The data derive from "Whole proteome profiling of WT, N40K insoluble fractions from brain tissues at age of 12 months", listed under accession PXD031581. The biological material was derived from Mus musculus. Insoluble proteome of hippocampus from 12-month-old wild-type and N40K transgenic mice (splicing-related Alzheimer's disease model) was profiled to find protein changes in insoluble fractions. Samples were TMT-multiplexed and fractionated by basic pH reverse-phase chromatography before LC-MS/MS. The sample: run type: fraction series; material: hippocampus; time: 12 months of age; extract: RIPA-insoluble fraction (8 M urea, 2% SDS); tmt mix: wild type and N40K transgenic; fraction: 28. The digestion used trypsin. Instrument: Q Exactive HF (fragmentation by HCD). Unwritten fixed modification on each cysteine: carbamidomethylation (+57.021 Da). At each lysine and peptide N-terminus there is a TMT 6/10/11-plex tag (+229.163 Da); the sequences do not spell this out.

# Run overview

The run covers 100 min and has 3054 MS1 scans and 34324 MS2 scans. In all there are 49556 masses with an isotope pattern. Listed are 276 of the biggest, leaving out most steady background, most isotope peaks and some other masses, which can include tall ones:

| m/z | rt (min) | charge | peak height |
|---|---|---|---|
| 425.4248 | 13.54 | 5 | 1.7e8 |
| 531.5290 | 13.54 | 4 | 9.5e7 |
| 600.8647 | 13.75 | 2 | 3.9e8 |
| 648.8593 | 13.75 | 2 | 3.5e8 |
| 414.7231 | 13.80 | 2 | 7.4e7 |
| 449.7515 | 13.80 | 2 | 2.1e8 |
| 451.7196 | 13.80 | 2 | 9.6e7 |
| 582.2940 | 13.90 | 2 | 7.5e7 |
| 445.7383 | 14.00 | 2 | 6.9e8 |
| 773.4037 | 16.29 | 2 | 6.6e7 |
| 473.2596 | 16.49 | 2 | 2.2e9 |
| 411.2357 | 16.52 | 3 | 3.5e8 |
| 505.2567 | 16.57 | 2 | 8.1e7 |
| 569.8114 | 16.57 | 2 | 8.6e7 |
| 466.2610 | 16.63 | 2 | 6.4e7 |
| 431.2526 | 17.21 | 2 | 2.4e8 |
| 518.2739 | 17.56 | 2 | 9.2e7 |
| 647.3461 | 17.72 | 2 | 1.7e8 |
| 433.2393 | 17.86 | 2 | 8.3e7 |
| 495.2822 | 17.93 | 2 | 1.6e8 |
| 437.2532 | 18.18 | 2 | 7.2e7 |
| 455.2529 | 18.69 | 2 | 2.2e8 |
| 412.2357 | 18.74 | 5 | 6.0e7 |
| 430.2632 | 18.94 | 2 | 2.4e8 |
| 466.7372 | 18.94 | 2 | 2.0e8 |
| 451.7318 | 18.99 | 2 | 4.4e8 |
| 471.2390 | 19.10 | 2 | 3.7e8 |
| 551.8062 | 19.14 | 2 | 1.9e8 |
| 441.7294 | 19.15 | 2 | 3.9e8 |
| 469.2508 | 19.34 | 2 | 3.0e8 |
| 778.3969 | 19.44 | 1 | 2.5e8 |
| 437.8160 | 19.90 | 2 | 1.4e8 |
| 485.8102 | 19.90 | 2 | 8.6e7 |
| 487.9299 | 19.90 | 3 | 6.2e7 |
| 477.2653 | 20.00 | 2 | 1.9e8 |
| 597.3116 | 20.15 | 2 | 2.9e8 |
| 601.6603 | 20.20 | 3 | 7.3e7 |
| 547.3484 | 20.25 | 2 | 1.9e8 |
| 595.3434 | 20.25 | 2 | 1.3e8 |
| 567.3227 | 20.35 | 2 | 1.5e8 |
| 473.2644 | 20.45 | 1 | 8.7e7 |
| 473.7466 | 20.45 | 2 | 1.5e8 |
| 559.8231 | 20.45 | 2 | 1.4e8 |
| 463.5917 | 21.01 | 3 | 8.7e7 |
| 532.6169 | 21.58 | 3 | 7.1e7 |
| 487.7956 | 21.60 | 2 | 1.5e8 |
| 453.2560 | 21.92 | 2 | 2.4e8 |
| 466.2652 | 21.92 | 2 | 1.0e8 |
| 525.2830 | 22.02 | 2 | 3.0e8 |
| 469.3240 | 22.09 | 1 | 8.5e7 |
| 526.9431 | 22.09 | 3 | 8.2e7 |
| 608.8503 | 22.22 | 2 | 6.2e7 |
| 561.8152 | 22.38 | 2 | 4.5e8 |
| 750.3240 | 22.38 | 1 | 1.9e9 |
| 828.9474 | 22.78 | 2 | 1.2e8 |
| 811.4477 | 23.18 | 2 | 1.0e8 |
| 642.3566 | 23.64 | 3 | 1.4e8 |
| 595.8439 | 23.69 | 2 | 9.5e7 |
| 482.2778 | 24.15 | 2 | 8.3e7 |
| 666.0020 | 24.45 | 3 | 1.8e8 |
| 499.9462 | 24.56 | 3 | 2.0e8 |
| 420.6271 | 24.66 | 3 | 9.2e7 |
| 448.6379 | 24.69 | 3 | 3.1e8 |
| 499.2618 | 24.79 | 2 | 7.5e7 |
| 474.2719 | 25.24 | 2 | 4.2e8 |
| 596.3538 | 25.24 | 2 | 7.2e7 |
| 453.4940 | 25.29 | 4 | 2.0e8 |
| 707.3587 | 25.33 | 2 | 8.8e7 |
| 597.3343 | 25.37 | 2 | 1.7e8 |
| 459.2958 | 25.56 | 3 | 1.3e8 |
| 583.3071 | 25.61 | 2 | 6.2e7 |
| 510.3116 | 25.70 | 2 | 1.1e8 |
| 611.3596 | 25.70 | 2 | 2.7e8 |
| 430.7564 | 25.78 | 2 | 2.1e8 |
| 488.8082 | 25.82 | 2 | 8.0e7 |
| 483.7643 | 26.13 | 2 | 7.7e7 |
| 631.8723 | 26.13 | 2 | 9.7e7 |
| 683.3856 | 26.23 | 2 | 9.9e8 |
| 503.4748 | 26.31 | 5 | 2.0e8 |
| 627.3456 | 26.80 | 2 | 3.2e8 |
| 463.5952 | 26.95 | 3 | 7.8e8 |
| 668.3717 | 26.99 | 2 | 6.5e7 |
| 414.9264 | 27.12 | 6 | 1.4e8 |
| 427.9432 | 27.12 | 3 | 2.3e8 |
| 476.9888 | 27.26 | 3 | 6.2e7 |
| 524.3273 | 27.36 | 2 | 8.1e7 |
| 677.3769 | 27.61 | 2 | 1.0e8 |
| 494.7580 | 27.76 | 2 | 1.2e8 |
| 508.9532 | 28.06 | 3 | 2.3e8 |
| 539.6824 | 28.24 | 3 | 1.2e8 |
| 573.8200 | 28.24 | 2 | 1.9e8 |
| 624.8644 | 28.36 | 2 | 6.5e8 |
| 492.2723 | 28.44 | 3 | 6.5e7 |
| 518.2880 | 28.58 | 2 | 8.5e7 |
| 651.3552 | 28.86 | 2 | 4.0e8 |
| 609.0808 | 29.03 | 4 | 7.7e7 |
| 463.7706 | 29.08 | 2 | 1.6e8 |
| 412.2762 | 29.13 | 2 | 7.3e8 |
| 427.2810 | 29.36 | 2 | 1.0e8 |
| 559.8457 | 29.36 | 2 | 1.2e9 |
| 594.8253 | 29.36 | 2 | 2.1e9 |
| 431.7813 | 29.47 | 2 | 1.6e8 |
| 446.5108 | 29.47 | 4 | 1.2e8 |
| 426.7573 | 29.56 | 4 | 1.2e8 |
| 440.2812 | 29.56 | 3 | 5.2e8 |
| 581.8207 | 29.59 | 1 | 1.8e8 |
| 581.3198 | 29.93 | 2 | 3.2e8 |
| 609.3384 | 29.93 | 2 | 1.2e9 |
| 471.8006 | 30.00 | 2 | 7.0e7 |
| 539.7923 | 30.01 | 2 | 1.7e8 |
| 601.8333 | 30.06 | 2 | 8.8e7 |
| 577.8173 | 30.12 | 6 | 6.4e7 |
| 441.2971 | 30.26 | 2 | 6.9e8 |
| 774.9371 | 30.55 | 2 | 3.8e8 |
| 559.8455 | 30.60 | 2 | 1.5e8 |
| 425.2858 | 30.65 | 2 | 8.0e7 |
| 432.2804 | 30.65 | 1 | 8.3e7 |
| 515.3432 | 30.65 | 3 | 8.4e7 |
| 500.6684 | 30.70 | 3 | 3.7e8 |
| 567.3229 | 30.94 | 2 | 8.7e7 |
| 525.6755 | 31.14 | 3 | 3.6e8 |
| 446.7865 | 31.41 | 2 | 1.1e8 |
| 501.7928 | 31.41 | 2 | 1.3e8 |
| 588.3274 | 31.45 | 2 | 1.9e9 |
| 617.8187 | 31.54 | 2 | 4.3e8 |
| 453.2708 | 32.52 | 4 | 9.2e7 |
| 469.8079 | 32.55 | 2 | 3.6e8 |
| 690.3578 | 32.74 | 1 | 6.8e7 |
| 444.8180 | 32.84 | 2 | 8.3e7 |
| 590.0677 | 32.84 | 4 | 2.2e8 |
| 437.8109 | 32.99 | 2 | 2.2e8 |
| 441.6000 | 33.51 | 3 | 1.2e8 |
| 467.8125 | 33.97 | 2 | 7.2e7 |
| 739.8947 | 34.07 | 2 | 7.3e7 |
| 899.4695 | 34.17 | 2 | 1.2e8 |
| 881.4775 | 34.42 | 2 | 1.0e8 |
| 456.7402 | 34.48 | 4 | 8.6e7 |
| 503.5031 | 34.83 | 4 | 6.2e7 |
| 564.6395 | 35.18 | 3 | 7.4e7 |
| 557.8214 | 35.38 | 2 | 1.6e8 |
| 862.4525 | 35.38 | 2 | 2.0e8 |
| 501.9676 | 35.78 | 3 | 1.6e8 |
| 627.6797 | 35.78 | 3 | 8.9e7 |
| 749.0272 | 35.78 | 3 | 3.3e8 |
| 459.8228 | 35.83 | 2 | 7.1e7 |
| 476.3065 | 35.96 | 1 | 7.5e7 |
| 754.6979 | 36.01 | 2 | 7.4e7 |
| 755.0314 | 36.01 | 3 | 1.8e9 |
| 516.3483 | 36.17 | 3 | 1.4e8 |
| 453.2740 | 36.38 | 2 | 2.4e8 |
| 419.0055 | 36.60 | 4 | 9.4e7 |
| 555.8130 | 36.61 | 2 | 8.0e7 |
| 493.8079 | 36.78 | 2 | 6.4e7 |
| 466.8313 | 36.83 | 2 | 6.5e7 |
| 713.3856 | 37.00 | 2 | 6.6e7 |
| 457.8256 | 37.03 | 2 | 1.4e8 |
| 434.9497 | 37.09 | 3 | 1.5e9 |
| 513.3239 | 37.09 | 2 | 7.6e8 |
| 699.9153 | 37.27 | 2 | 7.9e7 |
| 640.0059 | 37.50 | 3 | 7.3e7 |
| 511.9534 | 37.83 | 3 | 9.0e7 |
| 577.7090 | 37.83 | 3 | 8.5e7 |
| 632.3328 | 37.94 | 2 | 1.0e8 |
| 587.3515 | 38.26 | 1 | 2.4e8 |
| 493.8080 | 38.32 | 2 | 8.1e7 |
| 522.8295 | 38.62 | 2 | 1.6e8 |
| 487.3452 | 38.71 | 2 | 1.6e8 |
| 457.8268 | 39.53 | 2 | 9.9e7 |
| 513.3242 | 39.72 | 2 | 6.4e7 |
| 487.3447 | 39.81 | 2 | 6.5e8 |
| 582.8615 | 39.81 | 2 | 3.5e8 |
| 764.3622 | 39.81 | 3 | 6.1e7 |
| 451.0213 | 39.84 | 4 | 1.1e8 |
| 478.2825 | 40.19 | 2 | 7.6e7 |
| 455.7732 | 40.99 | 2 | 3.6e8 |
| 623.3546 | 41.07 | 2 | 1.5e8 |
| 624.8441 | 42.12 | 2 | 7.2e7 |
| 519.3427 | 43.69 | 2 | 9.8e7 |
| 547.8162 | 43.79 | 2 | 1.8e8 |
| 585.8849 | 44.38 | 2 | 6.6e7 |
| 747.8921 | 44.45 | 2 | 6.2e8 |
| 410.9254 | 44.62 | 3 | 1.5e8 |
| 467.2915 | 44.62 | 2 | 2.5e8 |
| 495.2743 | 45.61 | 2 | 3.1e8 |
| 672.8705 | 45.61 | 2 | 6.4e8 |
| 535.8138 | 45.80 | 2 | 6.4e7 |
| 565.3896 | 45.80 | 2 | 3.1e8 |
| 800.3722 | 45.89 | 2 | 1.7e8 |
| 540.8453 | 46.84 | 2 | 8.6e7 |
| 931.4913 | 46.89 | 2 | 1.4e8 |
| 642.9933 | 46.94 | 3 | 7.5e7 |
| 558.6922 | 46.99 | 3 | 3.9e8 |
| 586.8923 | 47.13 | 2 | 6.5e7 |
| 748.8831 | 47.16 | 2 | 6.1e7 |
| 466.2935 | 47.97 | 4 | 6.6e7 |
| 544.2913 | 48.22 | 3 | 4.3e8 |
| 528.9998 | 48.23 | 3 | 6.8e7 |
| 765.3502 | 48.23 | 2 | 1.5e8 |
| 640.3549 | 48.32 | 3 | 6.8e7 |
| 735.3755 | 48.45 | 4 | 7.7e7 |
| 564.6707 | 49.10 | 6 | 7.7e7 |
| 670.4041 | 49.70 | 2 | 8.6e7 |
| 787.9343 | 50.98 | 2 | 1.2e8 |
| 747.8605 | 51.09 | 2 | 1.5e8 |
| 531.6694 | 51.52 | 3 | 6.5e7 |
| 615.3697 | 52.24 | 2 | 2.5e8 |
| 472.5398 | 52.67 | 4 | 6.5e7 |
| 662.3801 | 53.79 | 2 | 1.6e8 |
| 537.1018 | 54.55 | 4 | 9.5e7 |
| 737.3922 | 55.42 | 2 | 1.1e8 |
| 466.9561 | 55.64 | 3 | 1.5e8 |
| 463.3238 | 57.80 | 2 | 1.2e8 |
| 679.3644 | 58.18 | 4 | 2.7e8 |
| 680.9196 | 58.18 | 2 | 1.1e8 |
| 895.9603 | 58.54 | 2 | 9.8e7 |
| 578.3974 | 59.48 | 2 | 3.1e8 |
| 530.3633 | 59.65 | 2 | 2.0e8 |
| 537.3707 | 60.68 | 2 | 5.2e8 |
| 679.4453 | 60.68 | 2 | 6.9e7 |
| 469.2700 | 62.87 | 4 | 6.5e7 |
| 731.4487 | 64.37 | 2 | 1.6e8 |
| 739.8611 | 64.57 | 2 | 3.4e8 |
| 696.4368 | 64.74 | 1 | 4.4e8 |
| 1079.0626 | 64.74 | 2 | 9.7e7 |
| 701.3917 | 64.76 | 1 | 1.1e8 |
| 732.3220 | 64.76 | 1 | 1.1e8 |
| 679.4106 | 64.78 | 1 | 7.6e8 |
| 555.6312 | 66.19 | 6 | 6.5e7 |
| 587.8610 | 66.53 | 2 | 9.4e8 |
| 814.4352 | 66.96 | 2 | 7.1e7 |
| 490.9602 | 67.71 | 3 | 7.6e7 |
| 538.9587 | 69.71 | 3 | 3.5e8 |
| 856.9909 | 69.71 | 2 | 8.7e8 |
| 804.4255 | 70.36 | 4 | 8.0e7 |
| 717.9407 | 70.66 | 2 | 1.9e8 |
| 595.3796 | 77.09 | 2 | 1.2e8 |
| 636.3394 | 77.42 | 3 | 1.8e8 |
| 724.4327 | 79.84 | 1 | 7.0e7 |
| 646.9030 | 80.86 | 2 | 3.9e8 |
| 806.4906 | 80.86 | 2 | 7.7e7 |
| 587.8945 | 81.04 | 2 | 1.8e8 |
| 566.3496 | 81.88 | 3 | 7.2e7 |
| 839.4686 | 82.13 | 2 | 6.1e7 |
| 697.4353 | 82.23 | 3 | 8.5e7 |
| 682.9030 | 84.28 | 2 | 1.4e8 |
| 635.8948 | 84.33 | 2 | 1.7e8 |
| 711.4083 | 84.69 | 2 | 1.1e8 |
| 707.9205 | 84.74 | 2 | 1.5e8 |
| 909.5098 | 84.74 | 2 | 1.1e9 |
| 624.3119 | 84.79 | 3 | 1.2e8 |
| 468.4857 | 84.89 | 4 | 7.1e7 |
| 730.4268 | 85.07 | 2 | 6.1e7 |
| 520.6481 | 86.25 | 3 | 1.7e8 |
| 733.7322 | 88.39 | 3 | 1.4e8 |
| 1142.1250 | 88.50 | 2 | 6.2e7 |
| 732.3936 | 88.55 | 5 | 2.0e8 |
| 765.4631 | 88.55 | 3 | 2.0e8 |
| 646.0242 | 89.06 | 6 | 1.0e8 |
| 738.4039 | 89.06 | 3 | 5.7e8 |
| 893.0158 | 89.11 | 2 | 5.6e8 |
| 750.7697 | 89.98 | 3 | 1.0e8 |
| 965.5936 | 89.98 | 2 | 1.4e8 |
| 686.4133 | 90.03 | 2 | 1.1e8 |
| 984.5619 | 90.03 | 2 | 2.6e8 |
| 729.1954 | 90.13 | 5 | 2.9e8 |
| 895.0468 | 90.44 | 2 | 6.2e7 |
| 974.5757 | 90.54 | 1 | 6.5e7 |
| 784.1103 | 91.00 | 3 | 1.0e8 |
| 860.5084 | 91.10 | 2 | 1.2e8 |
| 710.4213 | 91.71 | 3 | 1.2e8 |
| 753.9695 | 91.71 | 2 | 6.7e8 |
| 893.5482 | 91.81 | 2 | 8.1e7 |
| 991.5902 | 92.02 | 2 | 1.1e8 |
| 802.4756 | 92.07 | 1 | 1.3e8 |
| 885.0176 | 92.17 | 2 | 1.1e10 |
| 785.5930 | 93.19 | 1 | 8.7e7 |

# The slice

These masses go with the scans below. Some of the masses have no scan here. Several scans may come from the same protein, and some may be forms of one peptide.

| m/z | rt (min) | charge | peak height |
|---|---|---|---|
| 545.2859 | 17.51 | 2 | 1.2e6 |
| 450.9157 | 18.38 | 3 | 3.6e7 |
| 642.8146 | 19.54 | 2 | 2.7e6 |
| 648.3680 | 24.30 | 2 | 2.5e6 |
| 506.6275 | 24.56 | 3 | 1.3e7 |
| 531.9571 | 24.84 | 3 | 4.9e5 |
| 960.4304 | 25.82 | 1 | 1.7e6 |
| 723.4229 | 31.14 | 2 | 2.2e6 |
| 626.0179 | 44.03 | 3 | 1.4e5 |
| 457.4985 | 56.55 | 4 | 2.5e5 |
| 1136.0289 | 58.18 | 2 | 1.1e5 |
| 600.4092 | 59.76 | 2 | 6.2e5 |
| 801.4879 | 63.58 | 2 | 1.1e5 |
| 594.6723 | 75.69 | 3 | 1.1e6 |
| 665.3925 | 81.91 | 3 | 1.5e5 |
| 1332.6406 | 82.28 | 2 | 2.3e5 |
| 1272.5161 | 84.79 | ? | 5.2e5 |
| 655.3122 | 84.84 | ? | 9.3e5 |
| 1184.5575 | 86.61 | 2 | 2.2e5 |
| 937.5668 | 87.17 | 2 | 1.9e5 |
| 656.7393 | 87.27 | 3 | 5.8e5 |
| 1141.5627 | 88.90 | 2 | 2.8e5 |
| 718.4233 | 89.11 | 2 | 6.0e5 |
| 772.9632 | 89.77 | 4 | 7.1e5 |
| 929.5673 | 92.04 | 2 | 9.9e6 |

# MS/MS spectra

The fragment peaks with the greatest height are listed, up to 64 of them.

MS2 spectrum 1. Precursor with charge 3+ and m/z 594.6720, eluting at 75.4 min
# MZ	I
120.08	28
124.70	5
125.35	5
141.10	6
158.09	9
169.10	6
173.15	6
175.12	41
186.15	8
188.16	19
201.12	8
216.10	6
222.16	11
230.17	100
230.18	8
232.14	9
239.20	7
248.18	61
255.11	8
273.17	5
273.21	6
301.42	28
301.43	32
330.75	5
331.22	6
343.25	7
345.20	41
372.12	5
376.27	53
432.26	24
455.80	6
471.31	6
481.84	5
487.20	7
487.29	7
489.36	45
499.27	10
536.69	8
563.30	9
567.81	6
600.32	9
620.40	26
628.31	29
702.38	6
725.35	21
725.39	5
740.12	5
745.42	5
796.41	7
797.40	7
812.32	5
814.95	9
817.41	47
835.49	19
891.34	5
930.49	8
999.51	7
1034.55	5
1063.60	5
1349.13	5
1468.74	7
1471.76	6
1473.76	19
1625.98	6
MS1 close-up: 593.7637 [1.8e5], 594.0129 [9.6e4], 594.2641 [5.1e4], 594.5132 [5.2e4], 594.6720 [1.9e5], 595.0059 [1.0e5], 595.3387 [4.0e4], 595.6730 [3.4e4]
Ions assigned:
* 376.27 = y1
* 489.36 = y2
* 620.40 = y3
* 835.49 = y5
* 1063.60 = y7
* 331.22 = b1
* 432.26 = b2
* 563.30 = b3
* 1034.55 = b7
* 702.38 = b4-NH3
* 817.41 = b5-NH3
* 930.49 = b6-NH3
* 230.17 = intact tag
Call: TTMRDLSQMLK [firm]
Source protein: Syntaxin-binding protein 1 (Stxbp1, O08599)

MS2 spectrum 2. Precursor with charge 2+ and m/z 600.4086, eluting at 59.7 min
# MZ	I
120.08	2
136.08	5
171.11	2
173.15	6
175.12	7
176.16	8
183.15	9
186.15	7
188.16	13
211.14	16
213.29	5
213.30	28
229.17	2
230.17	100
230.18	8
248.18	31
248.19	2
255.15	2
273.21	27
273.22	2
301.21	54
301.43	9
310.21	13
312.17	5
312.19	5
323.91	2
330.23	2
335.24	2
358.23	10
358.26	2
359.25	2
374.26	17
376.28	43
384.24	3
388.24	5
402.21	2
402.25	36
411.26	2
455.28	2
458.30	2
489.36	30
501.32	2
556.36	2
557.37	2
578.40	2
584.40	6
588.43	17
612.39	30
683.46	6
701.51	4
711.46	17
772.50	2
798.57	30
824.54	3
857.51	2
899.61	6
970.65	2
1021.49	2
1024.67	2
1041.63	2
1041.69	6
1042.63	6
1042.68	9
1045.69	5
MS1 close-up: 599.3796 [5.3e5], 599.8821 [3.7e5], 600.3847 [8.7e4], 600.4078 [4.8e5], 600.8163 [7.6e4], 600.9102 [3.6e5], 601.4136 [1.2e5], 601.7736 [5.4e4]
Ions assigned:
* 376.28 = y1
* 489.36 = y2
* 588.43 = y3
* 701.51 = y4
* 798.57 = y5
* 899.61 = y6
* 301.21 = b1
* 402.25 = b2
* 612.39 = b4
* 711.46 = b5
* 824.54 = b6
* 358.26 = y1-H2O
* 359.25 = y1-NH3
* 384.24 = b2-H2O
* 273.21 = a1
* 374.26 = a2
* 584.40 = a4
* 683.46 = a5
* 183.15 = int. PL-CO
* 211.14 = int. PL
* 310.21 = int. PLV
* 312.19 = int. TPL
* 411.26 = int. TPLV
* 230.17 = intact tag
Call: ATPLVLK [firm]
Source protein: Ectonucleoside triphosphate diphosphohydrolase 6 (Entpd6, Q3U0P5)

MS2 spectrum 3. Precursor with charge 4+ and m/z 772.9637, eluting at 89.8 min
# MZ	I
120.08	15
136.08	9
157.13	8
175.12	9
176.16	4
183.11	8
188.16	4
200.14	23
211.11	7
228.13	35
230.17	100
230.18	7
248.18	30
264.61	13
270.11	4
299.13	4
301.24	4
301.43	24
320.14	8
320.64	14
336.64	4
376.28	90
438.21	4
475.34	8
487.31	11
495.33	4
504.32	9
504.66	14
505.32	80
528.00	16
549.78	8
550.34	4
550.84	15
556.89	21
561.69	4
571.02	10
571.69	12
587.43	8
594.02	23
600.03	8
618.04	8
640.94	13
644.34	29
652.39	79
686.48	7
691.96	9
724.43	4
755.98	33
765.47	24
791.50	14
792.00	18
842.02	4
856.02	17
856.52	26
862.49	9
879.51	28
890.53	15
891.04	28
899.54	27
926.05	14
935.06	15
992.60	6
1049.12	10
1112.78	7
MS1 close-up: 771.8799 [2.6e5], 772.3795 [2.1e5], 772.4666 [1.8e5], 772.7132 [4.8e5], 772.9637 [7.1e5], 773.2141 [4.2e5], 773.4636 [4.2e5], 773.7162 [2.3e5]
Ions assigned:
* 376.28 = y1
* 505.32 = y2
* 652.39 = y3
* 765.47 = y4
* 879.51 = y5
* 992.60 = y6
* 587.43 = b1
* 1112.78 = b4
* 556.89 = b4++
* 640.94 = b6++
* 755.98 = b8++
* 504.32 = b8+++
* 791.50 = b9++
* 528.00 = b9+++
* 856.02 = b10++
* 571.02 = b10+++
* 899.54 = b11++
* 600.03 = b11+++
* 935.06 = b12++
* 487.31 = y2-H2O
* 862.49 = y5-NH3
* 890.53 = b11-H2O++
* 926.05 = b12-H2O++
* 200.14 = int. LN-CO
* 228.13 = int. LN
* 120.08 = immonium F
* 230.17 = intact tag
* 504.66 = b8+++ M+1
* 792.00 = b9++ M+1
* 856.52 = b10++ M+1
* 891.04 = b11-H2O++ M+1
Call: KKPAPATEAESALNLNLFEK via the M+1 peak [good]; alternatively KKPAPATEAESALN(deam)LNLFEK [speculative]
Source protein: ATP-dependent RNA helicase DHX29 (Dhx29, Q6PGC1)

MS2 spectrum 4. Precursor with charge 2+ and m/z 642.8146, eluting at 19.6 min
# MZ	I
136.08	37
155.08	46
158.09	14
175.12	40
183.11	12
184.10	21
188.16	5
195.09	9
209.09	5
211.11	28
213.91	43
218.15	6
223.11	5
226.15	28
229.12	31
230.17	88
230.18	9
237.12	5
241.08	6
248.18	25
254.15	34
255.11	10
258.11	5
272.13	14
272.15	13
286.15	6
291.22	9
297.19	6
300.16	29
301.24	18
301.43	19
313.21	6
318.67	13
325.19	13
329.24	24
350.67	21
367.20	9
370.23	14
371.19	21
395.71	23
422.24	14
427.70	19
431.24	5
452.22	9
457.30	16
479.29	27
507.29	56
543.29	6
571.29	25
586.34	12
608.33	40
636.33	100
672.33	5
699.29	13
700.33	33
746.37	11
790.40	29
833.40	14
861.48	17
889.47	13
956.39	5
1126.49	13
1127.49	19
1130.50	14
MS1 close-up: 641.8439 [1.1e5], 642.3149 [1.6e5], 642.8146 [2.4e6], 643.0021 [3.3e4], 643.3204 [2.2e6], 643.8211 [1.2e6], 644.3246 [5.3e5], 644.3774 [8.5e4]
Ions assigned:
* 175.12 = y1
* 452.22 = y3
* 699.29 = y5
* 956.39 = y7
* 329.24 = b1
* 457.30 = b2
* 586.34 = b3
* 746.37 = b4
* 833.40 = b5
* 158.09 = y1-NH3
* 272.13 = y2-NH3
* 301.24 = a1
* 136.08 = immonium Y
* 230.17 = intact tag
Call: VQECSYNR [firm]
Source protein: Plakophilin-4 (Pkp4, Q68FH0)

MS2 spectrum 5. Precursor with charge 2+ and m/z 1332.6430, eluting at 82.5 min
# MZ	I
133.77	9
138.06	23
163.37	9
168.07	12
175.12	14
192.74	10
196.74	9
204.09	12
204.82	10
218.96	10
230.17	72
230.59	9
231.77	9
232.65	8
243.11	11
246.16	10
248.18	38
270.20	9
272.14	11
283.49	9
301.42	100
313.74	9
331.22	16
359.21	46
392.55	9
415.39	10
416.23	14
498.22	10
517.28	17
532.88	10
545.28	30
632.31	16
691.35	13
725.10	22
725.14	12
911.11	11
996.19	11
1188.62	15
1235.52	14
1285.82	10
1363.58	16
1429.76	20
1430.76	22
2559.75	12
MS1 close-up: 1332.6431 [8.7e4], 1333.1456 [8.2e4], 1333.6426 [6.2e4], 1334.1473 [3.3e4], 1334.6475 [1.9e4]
Ions assigned:
* 175.12 = y1
* 1188.62 = y10
* 1429.76 = y12
* 359.21 = b1
* 416.23 = b2
* 545.28 = b3
* 632.31 = b4
* 1235.52 = b10
* 1363.58 = b11
* 272.14 = y2-NH3
* 331.22 = a1
* 517.28 = a3
* 230.17 = intact tag
* 1430.76 = y12 M+1
Call: EGESSGSQEDQLCTALVNQLNR [good]
Source protein: E3 ubiquitin-protein ligase UBR4 (Ubr4, A2AN08)

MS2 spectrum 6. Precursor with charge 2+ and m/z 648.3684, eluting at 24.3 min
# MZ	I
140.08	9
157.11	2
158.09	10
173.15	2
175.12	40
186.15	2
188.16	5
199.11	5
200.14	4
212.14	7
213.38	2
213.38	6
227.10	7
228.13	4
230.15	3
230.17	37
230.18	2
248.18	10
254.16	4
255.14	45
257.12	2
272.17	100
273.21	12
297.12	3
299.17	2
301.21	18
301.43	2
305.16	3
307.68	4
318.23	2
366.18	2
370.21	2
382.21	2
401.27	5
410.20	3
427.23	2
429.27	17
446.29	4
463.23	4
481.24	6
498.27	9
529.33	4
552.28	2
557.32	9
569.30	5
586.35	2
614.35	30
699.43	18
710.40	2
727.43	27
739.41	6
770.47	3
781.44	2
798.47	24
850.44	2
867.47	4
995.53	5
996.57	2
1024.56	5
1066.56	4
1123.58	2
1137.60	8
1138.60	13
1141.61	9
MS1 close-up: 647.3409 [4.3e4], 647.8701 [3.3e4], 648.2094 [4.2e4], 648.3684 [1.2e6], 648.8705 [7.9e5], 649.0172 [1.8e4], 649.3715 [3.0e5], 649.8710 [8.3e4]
Ions assigned:
* 175.12 = y1
* 272.17 = y2
* 498.27 = y4
* 569.30 = y5
* 739.41 = y7
* 370.21 = y7++
* 867.47 = y8
* 995.53 = y9
* 301.21 = b1
* 429.27 = b2
* 557.32 = b3
* 614.35 = b4
* 727.43 = b5
* 798.47 = b6
* 1024.56 = b8
* 157.11 = y1-H2O
* 158.09 = y1-NH3
* 254.16 = y2-H2O
* 255.14 = y2-NH3
* 481.24 = y4-NH3
* 552.28 = y5-NH3
* 850.44 = y8-NH3
* 710.40 = b5-NH3
* 781.44 = b6-NH3
* 273.21 = a1
* 401.27 = a2
* 529.33 = a3
* 586.35 = a4
* 699.43 = a5
* 770.47 = a6
* 996.57 = a8
* 199.11 = int. PE-CO
* 227.10 = int. PE
* 257.12 = int. QQ
* 299.17 = int. QGL
* 427.23 = int. QQGL
* 230.17 = intact tag
Call: AQQGLAPEPR [firm]
Source protein: NEDD4-binding protein 3 (N4bp3, Q8C7U1)

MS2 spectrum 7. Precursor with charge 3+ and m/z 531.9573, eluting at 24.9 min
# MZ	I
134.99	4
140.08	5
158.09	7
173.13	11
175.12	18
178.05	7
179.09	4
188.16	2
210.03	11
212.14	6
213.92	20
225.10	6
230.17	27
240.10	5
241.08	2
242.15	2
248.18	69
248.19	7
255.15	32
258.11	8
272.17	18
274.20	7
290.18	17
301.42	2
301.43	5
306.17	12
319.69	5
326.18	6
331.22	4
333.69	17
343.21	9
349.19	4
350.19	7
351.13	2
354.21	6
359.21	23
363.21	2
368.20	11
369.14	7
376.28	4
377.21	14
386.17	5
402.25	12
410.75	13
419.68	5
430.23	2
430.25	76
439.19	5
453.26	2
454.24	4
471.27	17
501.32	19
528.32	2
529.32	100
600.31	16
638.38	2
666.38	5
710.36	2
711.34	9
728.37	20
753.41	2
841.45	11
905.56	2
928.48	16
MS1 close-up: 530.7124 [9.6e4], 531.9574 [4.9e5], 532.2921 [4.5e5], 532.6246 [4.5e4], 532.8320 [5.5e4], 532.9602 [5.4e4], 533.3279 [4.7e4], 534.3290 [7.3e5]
Ions assigned:
* 175.12 = y1
* 272.17 = y2
* 343.21 = y3
* 471.27 = y4
* 600.31 = y5
* 728.37 = y6
* 841.45 = y7
* 928.48 = y8
* 359.21 = b1
* 430.25 = b2
* 529.32 = b3
* 666.38 = b4
* 333.69 = b4++
* 753.41 = b5
* 377.21 = b5++
* 158.09 = y1-NH3
* 255.15 = y2-NH3
* 326.18 = y3-NH3
* 453.26 = y4-H2O
* 454.24 = y4-NH3
* 710.36 = y6-H2O
* 711.34 = y6-NH3
* 368.20 = b5-H2O++
* 331.22 = a1
* 402.25 = a2
* 501.32 = a3
* 638.38 = a4
* 225.10 = int. HS
* 240.10 = int. QE-H2O
* 242.15 = int. LQ
* 258.11 = int. QE
* 386.17 = int. QEQ
* 230.17 = intact tag
Call: EAVHSLQEQAPR [firm]
Source protein: NEDD4-binding protein 3 (N4bp3, Q8C7U1)

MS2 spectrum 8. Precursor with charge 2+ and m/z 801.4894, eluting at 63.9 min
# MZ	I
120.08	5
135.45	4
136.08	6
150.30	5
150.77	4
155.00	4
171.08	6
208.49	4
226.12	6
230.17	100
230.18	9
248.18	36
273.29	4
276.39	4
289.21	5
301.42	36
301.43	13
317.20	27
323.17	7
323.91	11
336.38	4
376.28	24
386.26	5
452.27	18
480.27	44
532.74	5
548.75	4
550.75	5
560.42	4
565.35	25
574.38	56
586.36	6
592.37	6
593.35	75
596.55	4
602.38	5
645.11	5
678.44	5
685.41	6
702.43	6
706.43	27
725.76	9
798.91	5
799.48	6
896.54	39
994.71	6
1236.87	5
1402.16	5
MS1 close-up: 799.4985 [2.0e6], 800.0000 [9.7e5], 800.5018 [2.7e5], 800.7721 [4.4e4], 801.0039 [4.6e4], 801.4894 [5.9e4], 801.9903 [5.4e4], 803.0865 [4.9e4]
Ions assigned:
* 376.28 = y1
* 574.38 = y3
* 702.43 = y4
* 799.48 = y5
* 896.54 = y6
* 317.20 = b1
* 480.27 = b2
* 593.35 = b3
* 706.43 = b4
* 685.41 = y4-NH3
* 289.21 = a1
* 452.27 = a2
* 565.35 = a3
* 678.44 = a4
* 226.12 = int. PQ
* 323.17 = int. PPQ
* 136.08 = immonium Y
* 230.17 = intact tag
Call: SYLLPPQPTK [firm]
Source protein: Calcipressin-3 (Rcan3, Q9JKK0)

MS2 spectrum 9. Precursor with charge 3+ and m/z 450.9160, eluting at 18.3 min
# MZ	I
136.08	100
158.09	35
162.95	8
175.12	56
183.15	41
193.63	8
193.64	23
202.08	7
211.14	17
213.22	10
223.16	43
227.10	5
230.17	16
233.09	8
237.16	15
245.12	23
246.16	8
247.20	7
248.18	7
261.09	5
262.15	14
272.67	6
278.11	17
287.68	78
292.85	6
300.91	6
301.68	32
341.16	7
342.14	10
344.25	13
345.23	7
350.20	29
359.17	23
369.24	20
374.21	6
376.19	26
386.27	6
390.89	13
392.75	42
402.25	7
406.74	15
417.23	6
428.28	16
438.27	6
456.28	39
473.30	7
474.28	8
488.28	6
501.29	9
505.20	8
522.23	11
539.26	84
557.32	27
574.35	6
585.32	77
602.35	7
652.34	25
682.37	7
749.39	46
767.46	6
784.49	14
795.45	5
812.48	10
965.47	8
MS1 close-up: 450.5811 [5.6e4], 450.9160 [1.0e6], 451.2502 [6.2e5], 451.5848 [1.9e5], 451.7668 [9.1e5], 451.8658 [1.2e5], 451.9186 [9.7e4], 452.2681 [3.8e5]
Ions assigned: nothing assigned
Call: unknown

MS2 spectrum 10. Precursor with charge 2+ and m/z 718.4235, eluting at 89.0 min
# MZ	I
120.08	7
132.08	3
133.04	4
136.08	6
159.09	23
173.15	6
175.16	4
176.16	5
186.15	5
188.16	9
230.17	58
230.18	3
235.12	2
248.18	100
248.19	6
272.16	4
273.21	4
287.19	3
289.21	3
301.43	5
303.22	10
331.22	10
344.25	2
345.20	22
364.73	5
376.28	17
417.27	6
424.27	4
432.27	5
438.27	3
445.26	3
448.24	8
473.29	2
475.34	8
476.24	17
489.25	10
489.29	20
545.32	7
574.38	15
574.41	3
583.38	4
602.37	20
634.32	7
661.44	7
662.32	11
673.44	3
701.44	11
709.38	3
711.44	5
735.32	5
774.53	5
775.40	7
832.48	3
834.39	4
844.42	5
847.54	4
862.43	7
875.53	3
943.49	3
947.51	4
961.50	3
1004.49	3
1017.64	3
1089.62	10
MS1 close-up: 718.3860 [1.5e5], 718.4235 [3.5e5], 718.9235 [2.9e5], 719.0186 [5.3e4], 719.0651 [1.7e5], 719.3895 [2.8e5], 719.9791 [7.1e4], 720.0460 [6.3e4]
Ions assigned:
* 376.28 = y1
* 475.34 = y2
* 574.41 = y3
* 661.44 = y4
* 774.53 = y5
* 345.20 = b1
* 476.24 = b2
* 662.32 = b3
* 775.40 = b4
* 862.43 = b5
* 961.50 = b6
* 844.42 = b5-H2O
* 943.49 = b6-H2O
* 448.24 = a2
* 634.32 = a3
* 159.09 = immonium W
* 230.17 = intact tag
Call: DMWLSVVK [firm]
Source protein: Monoacylglycerol lipase ABHD6 (Abhd6, Q8R2Y0)

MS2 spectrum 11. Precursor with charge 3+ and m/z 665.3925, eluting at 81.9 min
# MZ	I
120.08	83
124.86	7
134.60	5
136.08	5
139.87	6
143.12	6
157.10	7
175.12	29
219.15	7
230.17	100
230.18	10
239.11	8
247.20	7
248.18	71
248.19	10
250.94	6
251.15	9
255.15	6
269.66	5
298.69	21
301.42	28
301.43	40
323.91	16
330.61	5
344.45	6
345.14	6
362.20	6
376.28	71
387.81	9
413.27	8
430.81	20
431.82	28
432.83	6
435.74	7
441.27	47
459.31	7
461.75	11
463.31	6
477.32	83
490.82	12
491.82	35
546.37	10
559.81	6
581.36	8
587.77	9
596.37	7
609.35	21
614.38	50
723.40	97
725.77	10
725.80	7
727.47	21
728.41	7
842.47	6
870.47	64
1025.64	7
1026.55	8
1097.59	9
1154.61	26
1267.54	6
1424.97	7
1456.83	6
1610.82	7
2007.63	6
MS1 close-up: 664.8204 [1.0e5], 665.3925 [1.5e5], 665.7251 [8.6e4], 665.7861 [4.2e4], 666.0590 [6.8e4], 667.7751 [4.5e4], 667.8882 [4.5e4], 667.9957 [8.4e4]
Ions assigned:
* 376.28 = y1
* 477.32 = y2
* 614.38 = y3
* 727.47 = y4
* 1025.64 = y8
* 441.27 = b2
* 609.35 = b4
* 723.40 = b5
* 870.47 = b6
* 1026.55 = b8
* 1097.59 = b9
* 1154.61 = b10
* 459.31 = y2-H2O
* 596.37 = y3-H2O
* 298.69 = y3-H2O++
* 413.27 = a2
* 581.36 = a4
* 842.47 = a6
* 157.10 = int. VG
* 239.11 = int. HT
* 251.15 = int. IH
* 120.08 = immonium F
* 230.17 = intact tag
Call: PNPANFVGAGIIHTK [firm]
Source protein: AP-2 complex subunit alpha-2 (Ap2a2, P17427)

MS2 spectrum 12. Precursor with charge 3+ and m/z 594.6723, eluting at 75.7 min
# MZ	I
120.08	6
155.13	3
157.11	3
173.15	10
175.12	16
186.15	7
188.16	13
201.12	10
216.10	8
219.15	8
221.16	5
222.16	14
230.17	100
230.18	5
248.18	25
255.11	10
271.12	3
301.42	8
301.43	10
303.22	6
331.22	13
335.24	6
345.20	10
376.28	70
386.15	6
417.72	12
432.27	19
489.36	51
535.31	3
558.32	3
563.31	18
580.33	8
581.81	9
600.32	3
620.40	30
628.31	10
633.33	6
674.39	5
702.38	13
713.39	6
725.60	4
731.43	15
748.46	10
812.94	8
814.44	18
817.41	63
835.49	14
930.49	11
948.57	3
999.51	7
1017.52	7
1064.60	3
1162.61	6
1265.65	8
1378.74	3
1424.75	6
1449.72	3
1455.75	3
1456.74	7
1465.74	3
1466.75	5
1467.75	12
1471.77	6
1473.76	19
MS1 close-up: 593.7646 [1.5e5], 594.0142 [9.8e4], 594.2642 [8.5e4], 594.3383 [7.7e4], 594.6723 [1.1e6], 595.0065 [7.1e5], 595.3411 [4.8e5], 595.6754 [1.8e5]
The same precursor as scan 1 and at about the same time. The peaks in common include that scan's b1, b2, b3, y1, y2, y3 and y5.
Ions assigned:
* 376.28 = y1
* 489.36 = y2
* 620.40 = y3
* 748.46 = y4
* 835.49 = y5
* 948.57 = y6
* 331.22 = b1
* 432.27 = b2
* 563.31 = b3
* 417.72 = b5++
* 1162.61 = b8
* 581.81 = b8++
* 731.43 = y4-NH3
* 702.38 = b4-NH3
* 817.41 = b5-NH3
* 930.49 = b6-NH3
* 1017.52 = b7-NH3
* 303.22 = a1
* 535.31 = a3
* 201.12 = int. LS
* 216.10 = int. SQ
* 230.17 = intact tag
Call: TTMRDLSQMLK [firm]
Source protein: Syntaxin-binding protein 1 (Stxbp1, O08599)

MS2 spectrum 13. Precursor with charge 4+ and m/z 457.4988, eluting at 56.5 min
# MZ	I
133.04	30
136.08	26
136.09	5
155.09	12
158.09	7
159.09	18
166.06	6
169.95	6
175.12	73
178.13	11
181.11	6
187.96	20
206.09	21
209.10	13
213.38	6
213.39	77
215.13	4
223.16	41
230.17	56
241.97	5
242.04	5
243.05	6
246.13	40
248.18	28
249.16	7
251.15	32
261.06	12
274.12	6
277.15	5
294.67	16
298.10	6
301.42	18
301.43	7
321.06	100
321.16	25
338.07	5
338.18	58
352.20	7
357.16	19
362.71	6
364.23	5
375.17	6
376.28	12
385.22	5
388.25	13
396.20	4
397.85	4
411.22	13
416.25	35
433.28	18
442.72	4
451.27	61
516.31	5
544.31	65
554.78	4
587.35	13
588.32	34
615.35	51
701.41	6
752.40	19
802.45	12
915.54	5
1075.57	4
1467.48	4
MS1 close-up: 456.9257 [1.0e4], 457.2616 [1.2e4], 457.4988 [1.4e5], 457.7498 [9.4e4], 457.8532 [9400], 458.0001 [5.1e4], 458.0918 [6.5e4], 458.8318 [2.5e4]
Ions assigned:
* 175.12 = y1
* 338.18 = y2
* 451.27 = y3
* 588.32 = y4
* 294.67 = y4++
* 701.41 = y5
* 802.45 = y6
* 915.54 = y7
* 1075.57 = y8
* 416.25 = b1
* 544.31 = b2
* 615.35 = b3
* 752.40 = b4
* 158.09 = y1-NH3
* 321.16 = y2-NH3
* 554.78 = b7-H2O++
* 388.25 = a1
* 516.31 = a2
* 587.35 = a3
* 181.11 = int. AH-CO
* 209.10 = int. AH
* 223.16 = int. LH-CO
* 246.13 = int. CL-CO
* 249.16 = int. IY-CO
* 251.15 = int. LH
* 274.12 = int. CL
* 277.15 = int. IY
* 298.10 = int. HC
* 352.20 = int. TLH
* 357.16 = int. CLT-H2O
* 364.23 = int. LHI
* 375.17 = int. CLT
* 133.04 = immonium C(cam)
* 136.08 = immonium Y
* 159.09 = immonium W
* 230.17 = intact tag
Call: WQAHCLTLHIYR [firm]
Source protein: E3 ubiquitin-protein ligase UBR4 (Ubr4, A2AN08)

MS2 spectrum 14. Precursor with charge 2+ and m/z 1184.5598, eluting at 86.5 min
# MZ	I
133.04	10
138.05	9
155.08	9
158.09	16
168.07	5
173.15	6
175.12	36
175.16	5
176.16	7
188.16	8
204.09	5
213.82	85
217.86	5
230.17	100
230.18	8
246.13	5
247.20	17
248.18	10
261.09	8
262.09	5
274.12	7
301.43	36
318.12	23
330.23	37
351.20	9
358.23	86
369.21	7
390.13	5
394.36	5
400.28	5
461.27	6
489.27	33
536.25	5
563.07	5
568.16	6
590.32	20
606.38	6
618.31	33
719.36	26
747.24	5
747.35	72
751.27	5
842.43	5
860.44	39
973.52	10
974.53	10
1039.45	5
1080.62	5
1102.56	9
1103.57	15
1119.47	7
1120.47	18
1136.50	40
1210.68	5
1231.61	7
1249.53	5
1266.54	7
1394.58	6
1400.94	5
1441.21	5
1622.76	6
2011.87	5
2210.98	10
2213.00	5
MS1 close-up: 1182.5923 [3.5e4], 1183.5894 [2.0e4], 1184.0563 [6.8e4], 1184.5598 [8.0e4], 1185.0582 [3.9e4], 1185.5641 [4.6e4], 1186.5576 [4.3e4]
Ions assigned:
* 175.12 = y1
* 1039.45 = y8
* 1136.50 = y9
* 1394.58 = y11
* 358.23 = b1
* 489.27 = b2
* 618.31 = b3
* 747.35 = b4
* 860.44 = b5
* 973.52 = b6
* 1102.56 = b7
* 1231.61 = b8
* 158.09 = y1-NH3
* 318.12 = y2-NH3
* 751.27 = y5-NH3
* 1119.47 = y9-NH3
* 842.43 = b5-H2O
* 330.23 = a1
* 461.27 = a2
* 590.32 = a3
* 719.36 = a4
* 155.08 = int. PG
* 246.13 = int. CI-CO
* 261.09 = int. ME
* 262.09 = int. TC
* 274.12 = int. CI
* 369.21 = int. PGLT
* 390.13 = int. MEE
* 133.04 = immonium C(cam)
* 230.17 = intact tag
* 974.53 = b6 M+1
* 1103.57 = b7 M+1
* 1120.47 = y9-NH3 M+1
Call: QMEELIEEPGLTCCICR via the M+1 peak [firm]
Source protein: E3 ubiquitin-protein ligase UBR4 (Ubr4, A2AN08)

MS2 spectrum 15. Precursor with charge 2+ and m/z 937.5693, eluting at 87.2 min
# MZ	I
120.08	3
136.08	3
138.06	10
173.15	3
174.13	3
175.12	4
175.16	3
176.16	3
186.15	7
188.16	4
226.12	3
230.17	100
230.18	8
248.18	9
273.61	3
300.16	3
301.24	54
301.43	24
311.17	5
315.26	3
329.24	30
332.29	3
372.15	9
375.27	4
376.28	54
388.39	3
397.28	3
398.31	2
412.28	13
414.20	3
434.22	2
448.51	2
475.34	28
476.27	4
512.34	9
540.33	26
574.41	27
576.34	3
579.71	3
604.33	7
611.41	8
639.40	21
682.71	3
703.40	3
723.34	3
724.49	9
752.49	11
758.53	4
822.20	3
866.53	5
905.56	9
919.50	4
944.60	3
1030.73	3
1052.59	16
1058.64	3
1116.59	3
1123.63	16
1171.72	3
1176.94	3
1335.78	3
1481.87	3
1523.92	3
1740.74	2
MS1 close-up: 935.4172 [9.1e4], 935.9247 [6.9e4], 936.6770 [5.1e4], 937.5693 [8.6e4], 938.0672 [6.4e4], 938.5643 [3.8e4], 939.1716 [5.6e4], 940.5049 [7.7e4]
Ions assigned:
* 376.28 = y1
* 475.34 = y2
* 574.41 = y3
* 758.53 = y5
* 944.60 = y7
* 1058.64 = y8
* 1171.72 = y9
* 329.24 = b1
* 476.27 = b2
* 604.33 = b3
* 703.40 = b4
* 1116.59 = b8
* 412.28 = b2-CH4SO
* 540.33 = b3-CH4SO
* 639.40 = b4-CH4SO
* 752.49 = b5-CH4SO
* 866.53 = b6-CH4SO
* 1052.59 = b8-CH4SO
* 1123.63 = b9-CH4SO
* 1335.78 = b11-CH4SO
* 301.24 = a1
* 576.34 = a3
* 905.56 = p-CH4SO++
* 300.16 = int. DAI
* 372.15 = int. NADA
* 414.20 = int. LNAD
* 230.17 = intact tag
Call: VM(ox)QVLNADAIVVK [good]
Source protein: Staphylococcal nuclease domain-containing protein 1 (Snd1, Q78PY7)

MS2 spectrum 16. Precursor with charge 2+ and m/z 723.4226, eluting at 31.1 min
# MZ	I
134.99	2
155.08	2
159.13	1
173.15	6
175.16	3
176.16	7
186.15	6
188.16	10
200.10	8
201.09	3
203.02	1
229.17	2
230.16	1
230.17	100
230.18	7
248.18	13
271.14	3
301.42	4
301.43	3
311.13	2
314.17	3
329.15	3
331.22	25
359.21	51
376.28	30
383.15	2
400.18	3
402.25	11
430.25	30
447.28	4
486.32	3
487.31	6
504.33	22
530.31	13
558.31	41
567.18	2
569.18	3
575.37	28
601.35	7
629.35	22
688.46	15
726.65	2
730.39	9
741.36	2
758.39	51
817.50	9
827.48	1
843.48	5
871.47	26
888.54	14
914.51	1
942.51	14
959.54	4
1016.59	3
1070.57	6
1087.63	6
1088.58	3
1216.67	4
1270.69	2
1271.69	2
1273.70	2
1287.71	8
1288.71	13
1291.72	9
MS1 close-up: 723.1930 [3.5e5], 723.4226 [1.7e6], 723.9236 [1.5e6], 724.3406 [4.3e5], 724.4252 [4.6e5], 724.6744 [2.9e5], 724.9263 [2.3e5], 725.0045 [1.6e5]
Ions assigned:
* 376.28 = y1
* 504.33 = y2
* 575.37 = y3
* 688.46 = y4
* 817.50 = y5
* 888.54 = y6
* 1016.59 = y7
* 1087.63 = y8
* 359.21 = b1
* 430.25 = b2
* 558.31 = b3
* 629.35 = b4
* 758.39 = b5
* 871.47 = b6
* 942.51 = b7
* 1070.57 = b8
* 486.32 = y2-H2O
* 487.31 = y2-NH3
* 741.36 = b5-NH3
* 331.22 = a1
* 402.25 = a2
* 530.31 = a3
* 601.35 = a4
* 730.39 = a5
* 843.48 = a6
* 914.51 = a7
* 200.10 = int. AQ
* 201.09 = int. AE
* 271.14 = int. AQA
* 311.13 = int. QAE-H2O
* 314.17 = int. AEL
* 329.15 = int. QAE
* 400.18 = int. AQAE
* 230.17 = intact tag
Call: EAQAELAQK [firm]
Source protein: NEDD4-binding protein 3 (N4bp3, Q8C7U1)

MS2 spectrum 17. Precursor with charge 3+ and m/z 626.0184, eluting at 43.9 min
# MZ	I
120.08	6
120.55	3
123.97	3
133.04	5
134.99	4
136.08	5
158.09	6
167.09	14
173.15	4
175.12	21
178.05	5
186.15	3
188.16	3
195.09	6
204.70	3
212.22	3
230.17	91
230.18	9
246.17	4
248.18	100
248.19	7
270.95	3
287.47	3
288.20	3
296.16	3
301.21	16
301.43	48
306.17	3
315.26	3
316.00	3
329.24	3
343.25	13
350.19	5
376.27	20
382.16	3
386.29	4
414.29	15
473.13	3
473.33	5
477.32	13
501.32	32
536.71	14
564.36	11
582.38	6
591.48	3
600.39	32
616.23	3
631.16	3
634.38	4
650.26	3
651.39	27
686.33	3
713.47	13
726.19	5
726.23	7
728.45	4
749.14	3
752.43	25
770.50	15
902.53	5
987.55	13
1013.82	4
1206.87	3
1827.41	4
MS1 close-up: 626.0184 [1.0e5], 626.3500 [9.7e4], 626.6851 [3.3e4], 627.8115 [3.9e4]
Ions assigned:
* 376.27 = y1
* 477.32 = y2
* 564.36 = y3
* 651.39 = y4
* 752.43 = y5
* 301.21 = b1
* 414.29 = b2
* 501.32 = b3
* 600.39 = b4
* 713.47 = b5
* 770.50 = b6
* 987.55 = b8
* 582.38 = b4-H2O
* 386.29 = a2
* 473.33 = a3
* 133.04 = immonium C(cam)
* 230.17 = intact tag
Call: ALSVLGCGHTSSTK [firm]
Source protein: E3 ubiquitin-protein ligase UBR4 (Ubr4, A2AN08)

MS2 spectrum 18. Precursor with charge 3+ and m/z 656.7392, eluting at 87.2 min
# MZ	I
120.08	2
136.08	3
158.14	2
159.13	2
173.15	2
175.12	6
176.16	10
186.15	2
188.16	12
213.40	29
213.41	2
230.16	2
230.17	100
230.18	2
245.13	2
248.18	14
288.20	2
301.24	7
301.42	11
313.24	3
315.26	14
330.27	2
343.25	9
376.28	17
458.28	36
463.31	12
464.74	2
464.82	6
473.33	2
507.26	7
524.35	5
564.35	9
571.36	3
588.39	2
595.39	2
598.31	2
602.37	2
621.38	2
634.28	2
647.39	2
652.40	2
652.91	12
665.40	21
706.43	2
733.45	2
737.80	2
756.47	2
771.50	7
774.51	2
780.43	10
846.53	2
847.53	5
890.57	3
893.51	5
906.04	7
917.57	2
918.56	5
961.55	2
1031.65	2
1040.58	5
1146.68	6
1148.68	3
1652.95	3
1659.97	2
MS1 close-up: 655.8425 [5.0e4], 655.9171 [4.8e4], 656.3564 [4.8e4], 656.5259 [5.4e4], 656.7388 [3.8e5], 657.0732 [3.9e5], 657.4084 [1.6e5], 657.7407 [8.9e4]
Ions assigned:
* 376.28 = y1
* 463.31 = y2
* 564.35 = y3
* 665.40 = y4
* 780.43 = y5
* 893.51 = y6
* 1040.58 = y7
* 343.25 = b1
* 458.28 = b2
* 571.36 = b3
* 464.82 = b4++
* 652.40 = b7++
* 647.39 = y4-H2O
* 315.26 = a1
* 733.45 = int. DLKF
* 120.08 = immonium F
* 230.17 = intact tag
Call: IDLKFIDTTSK [firm]
Source protein: Large ribosomal subunit protein uL3 (Rpl3, P27659)

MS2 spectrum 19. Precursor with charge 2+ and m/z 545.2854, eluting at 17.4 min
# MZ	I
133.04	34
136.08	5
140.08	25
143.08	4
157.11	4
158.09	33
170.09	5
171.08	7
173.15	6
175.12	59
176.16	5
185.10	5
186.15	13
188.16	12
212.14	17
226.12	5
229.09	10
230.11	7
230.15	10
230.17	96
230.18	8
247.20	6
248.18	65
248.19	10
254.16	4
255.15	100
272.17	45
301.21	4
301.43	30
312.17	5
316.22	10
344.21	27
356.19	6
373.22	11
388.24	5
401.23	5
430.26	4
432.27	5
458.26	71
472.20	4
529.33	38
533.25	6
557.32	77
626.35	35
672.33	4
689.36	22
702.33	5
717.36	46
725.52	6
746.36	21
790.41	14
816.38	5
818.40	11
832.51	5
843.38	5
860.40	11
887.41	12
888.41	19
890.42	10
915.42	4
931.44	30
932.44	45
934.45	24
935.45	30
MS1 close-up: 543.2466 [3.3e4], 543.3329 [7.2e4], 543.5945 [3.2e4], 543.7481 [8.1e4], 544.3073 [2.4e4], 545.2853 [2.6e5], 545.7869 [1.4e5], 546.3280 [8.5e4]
Ions assigned:
* 175.12 = y1
* 272.17 = y2
* 373.22 = y3
* 533.25 = y4
* 746.36 = y7
* 344.21 = b1
* 401.23 = b2
* 458.26 = b3
* 557.32 = b4
* 717.36 = b5
* 818.40 = b6
* 157.11 = y1-H2O
* 158.09 = y1-NH3
* 254.16 = y2-H2O
* 255.15 = y2-NH3
* 356.19 = y3-NH3
* 316.22 = a1
* 430.26 = a3
* 529.33 = a4
* 689.36 = a5
* 790.41 = a6
* 133.04 = immonium C(cam)
* 230.17 = intact tag
Call: NGGVCTPR [good]
Source protein: Delta and Notch-like epidermal growth factor-related receptor (Dner, Q8JZM4)

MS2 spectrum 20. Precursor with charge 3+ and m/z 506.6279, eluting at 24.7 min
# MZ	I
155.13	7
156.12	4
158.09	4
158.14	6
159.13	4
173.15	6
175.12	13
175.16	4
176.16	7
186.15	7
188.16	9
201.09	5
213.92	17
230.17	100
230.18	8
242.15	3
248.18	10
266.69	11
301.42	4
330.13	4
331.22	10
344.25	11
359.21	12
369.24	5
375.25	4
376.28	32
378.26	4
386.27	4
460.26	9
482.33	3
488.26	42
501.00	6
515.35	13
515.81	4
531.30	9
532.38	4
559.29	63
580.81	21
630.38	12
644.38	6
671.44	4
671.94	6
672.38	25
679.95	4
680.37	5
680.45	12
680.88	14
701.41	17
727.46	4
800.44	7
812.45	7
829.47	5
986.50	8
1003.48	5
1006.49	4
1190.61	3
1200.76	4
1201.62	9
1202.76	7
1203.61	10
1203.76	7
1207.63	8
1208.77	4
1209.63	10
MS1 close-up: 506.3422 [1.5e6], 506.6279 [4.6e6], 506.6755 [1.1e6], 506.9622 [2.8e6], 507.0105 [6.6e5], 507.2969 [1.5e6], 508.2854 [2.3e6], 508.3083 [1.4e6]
Ions assigned:
* 376.28 = y1
* 532.38 = y2
* 266.69 = y2++
* 515.81 = y7++
* 359.21 = b1
* 488.26 = b2
* 559.29 = b3
* 672.38 = b4
* 800.44 = b5
* 986.50 = b7
* 515.35 = y2-NH3
* 630.38 = y3-NH3
* 701.41 = y4-NH3
* 829.47 = y5-NH3
* 331.22 = a1
* 460.26 = a2
* 531.30 = a3
* 644.38 = a4
* 201.09 = int. EA
* 242.15 = int. LQ
* 230.17 = intact tag
Call: EEALQADRK [firm]
Source protein: E3 ubiquitin-protein ligase UBR4 (Ubr4, A2AN08)

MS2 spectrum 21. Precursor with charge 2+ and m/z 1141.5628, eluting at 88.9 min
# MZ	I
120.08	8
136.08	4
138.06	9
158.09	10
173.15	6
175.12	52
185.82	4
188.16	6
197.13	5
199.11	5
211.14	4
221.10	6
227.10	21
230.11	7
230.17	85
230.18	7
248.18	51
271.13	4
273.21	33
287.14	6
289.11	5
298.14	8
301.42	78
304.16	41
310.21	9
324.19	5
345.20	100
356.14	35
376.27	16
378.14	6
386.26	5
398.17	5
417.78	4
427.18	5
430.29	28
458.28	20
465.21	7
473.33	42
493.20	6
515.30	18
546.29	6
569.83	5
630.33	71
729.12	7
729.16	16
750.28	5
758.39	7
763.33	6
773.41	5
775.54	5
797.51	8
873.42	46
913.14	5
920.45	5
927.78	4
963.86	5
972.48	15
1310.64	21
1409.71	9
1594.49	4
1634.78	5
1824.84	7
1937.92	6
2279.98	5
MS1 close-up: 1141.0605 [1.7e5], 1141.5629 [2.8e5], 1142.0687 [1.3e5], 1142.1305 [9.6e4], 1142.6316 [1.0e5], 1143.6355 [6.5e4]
Ions assigned:
* 175.12 = y1
* 304.16 = y2
* 546.29 = y4
* 773.41 = y6
* 1824.84 = y16
* 1937.92 = y17
* 345.20 = b1
* 458.28 = b2
* 515.30 = b3
* 630.33 = b4
* 758.39 = b5
* 873.42 = b6
* 972.48 = b7
* 158.09 = y1-NH3
* 287.14 = y2-NH3
* 430.29 = a2
* 230.11 = int. TQ
* 120.08 = immonium F
* 230.17 = intact tag
Call: DLGDQDVSN(deam)SFTQVLEER [tentative]; alternatively DLGDQDVSNSFTQVLEER via the M+1 peak [speculative]; alternatively DLGDQDVSNSFTQ(deam)VLEER [speculative]
Source protein: NEDD4-binding protein 3 (N4bp3, Q8C7U1)

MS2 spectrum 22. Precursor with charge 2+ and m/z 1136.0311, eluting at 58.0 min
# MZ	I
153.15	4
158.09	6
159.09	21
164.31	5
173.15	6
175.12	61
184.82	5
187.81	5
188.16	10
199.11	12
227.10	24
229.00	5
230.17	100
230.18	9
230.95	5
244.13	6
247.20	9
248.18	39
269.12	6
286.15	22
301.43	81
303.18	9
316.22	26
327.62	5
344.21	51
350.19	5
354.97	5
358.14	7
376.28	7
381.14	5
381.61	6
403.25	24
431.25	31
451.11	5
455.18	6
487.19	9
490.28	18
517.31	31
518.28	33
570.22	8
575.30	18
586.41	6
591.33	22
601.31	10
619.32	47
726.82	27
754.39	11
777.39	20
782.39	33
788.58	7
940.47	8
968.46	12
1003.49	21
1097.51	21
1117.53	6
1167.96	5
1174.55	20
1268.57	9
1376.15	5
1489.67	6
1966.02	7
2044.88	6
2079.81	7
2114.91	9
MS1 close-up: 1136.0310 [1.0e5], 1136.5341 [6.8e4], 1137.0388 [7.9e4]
Ions assigned:
* 175.12 = y1
* 303.18 = y2
* 517.31 = y4
* 777.39 = y6
* 1003.49 = y8
* 1117.53 = y9
* 1174.55 = y10
* 1489.67 = y12
* 344.21 = b1
* 431.25 = b2
* 518.28 = b3
* 619.32 = b4
* 782.39 = b5
* 968.46 = b6
* 1097.51 = b7
* 1268.57 = b9
* 158.09 = y1-NH3
* 286.15 = y2-NH3
* 601.31 = b4-H2O
* 316.22 = a1
* 403.25 = a2
* 490.28 = a3
* 591.33 = a4
* 754.39 = a5
* 940.47 = a6
* 199.11 = int. PE-CO
* 227.10 = int. PE
* 269.12 = int. GNP
* 358.14 = int. PEM
* 487.19 = int. PEME
* 159.09 = immonium W
* 230.17 = intact tag
Call: NSSTYWEGNPEMETLQR [firm]
Source protein: Threonine--tRNA ligase 2, cytoplasmic (Tars3, Q8BLY2)

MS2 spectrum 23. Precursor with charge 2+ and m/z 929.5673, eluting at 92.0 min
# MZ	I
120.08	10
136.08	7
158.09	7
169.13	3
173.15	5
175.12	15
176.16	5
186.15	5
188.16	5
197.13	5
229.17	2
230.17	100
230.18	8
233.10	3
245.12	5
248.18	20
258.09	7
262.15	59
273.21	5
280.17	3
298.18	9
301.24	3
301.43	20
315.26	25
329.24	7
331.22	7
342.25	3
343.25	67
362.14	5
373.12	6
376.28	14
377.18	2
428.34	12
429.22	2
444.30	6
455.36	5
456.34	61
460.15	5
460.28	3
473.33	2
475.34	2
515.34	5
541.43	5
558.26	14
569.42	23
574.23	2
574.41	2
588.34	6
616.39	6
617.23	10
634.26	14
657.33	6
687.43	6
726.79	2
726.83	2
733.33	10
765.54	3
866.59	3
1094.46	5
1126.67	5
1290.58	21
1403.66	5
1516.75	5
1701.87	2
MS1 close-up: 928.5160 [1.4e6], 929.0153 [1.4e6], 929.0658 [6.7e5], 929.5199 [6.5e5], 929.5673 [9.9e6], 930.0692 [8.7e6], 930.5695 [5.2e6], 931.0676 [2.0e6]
Compared with scan 15, the neutral mass is about 16.00 Da lighter. Shared peaks include that scan's b1, y1, y2 and y3. Shifted by that mass: that scan's b2 to 460.28, b3 to 588.34.
Ions assigned:
* 376.28 = y1
* 475.34 = y2
* 574.41 = y3
* 329.24 = b1
* 460.28 = b2
* 588.34 = b3
* 301.24 = a1
* 230.17 = intact tag
Call: VMQVLNADAIVVK [fair]
Source protein: Staphylococcal nuclease domain-containing protein 1 (Snd1, Q78PY7), if the peptide is right

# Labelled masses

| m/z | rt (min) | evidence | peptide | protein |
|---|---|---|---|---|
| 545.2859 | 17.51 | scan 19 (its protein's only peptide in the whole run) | NGGVCTPR | Dner (rests on one peptide) |
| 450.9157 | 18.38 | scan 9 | no label | - |
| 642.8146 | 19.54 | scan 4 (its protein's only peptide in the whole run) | VQECSYNR | Pkp4 (rests on one peptide) |
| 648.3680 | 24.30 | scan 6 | AQQGLAPEPR | N4bp3 |
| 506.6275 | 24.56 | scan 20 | EEALQADRK | Ubr4 |
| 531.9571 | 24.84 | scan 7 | EAVHSLQEQAPR | N4bp3 |
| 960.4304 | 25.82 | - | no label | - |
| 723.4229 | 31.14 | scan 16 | EAQAELAQK | N4bp3 |
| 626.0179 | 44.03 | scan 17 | ALSVLGCGHTSSTK | Ubr4 |
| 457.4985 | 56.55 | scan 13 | WQAHCLTLHIYR | Ubr4 |
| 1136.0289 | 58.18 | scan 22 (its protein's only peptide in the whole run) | NSSTYWEGNPEMETLQR | Tars3 (rests on one peptide) |
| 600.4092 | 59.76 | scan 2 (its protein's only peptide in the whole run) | ATPLVLK | Entpd6 (rests on one peptide) |
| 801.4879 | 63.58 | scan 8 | SYLLPPQPTK | Rcan3 |
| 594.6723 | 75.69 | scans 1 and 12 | TTMRDLSQMLK | Stxbp1 |
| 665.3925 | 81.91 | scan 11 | PNPANFVGAGIIHTK | Ap2a2 |
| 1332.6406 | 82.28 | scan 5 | EGESSGSQEDQLCTALVNQLNR | Ubr4 |
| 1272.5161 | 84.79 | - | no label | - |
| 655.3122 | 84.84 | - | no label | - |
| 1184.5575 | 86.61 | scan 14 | QMEELIEEPGLTCCICR via the M+1 peak | Ubr4 |
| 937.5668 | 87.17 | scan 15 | VM(ox)QVLNADAIVVK | Snd1 |
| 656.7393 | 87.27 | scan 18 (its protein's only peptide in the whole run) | IDLKFIDTTSK | Rpl3 (rests on one peptide) |
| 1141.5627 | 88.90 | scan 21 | DLGDQDVSN(deam)SFTQVLEER (uncertain) | N4bp3 |
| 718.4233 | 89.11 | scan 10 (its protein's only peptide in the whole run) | DMWLSVVK | Abhd6 (rests on one peptide) |
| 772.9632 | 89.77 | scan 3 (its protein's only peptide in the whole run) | KKPAPATEAESALNLNLFEK via the M+1 peak | Dhx29 (rests on one peptide) |
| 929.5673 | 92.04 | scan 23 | VMQVLNADAIVVK (uncertain) | Snd1, if the peptide is right |

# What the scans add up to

- Scans 5, 13, 14, 17 and 20: 5 peptides of E3 ubiquitin-protein ligase UBR4 (Ubr4, A2AN08). These scans cover residues 2390-2398, 3377-3398, 3423-3434, 3855-3868 and 4823-4839 of its 5180 residues.
- Scans 6, 7, 16 and 21: 4 peptides of NEDD4-binding protein 3 (N4bp3, Q8C7U1). These scans cover residues 265-282, 332-341, 379-387 and 417-428 of its 537 residues.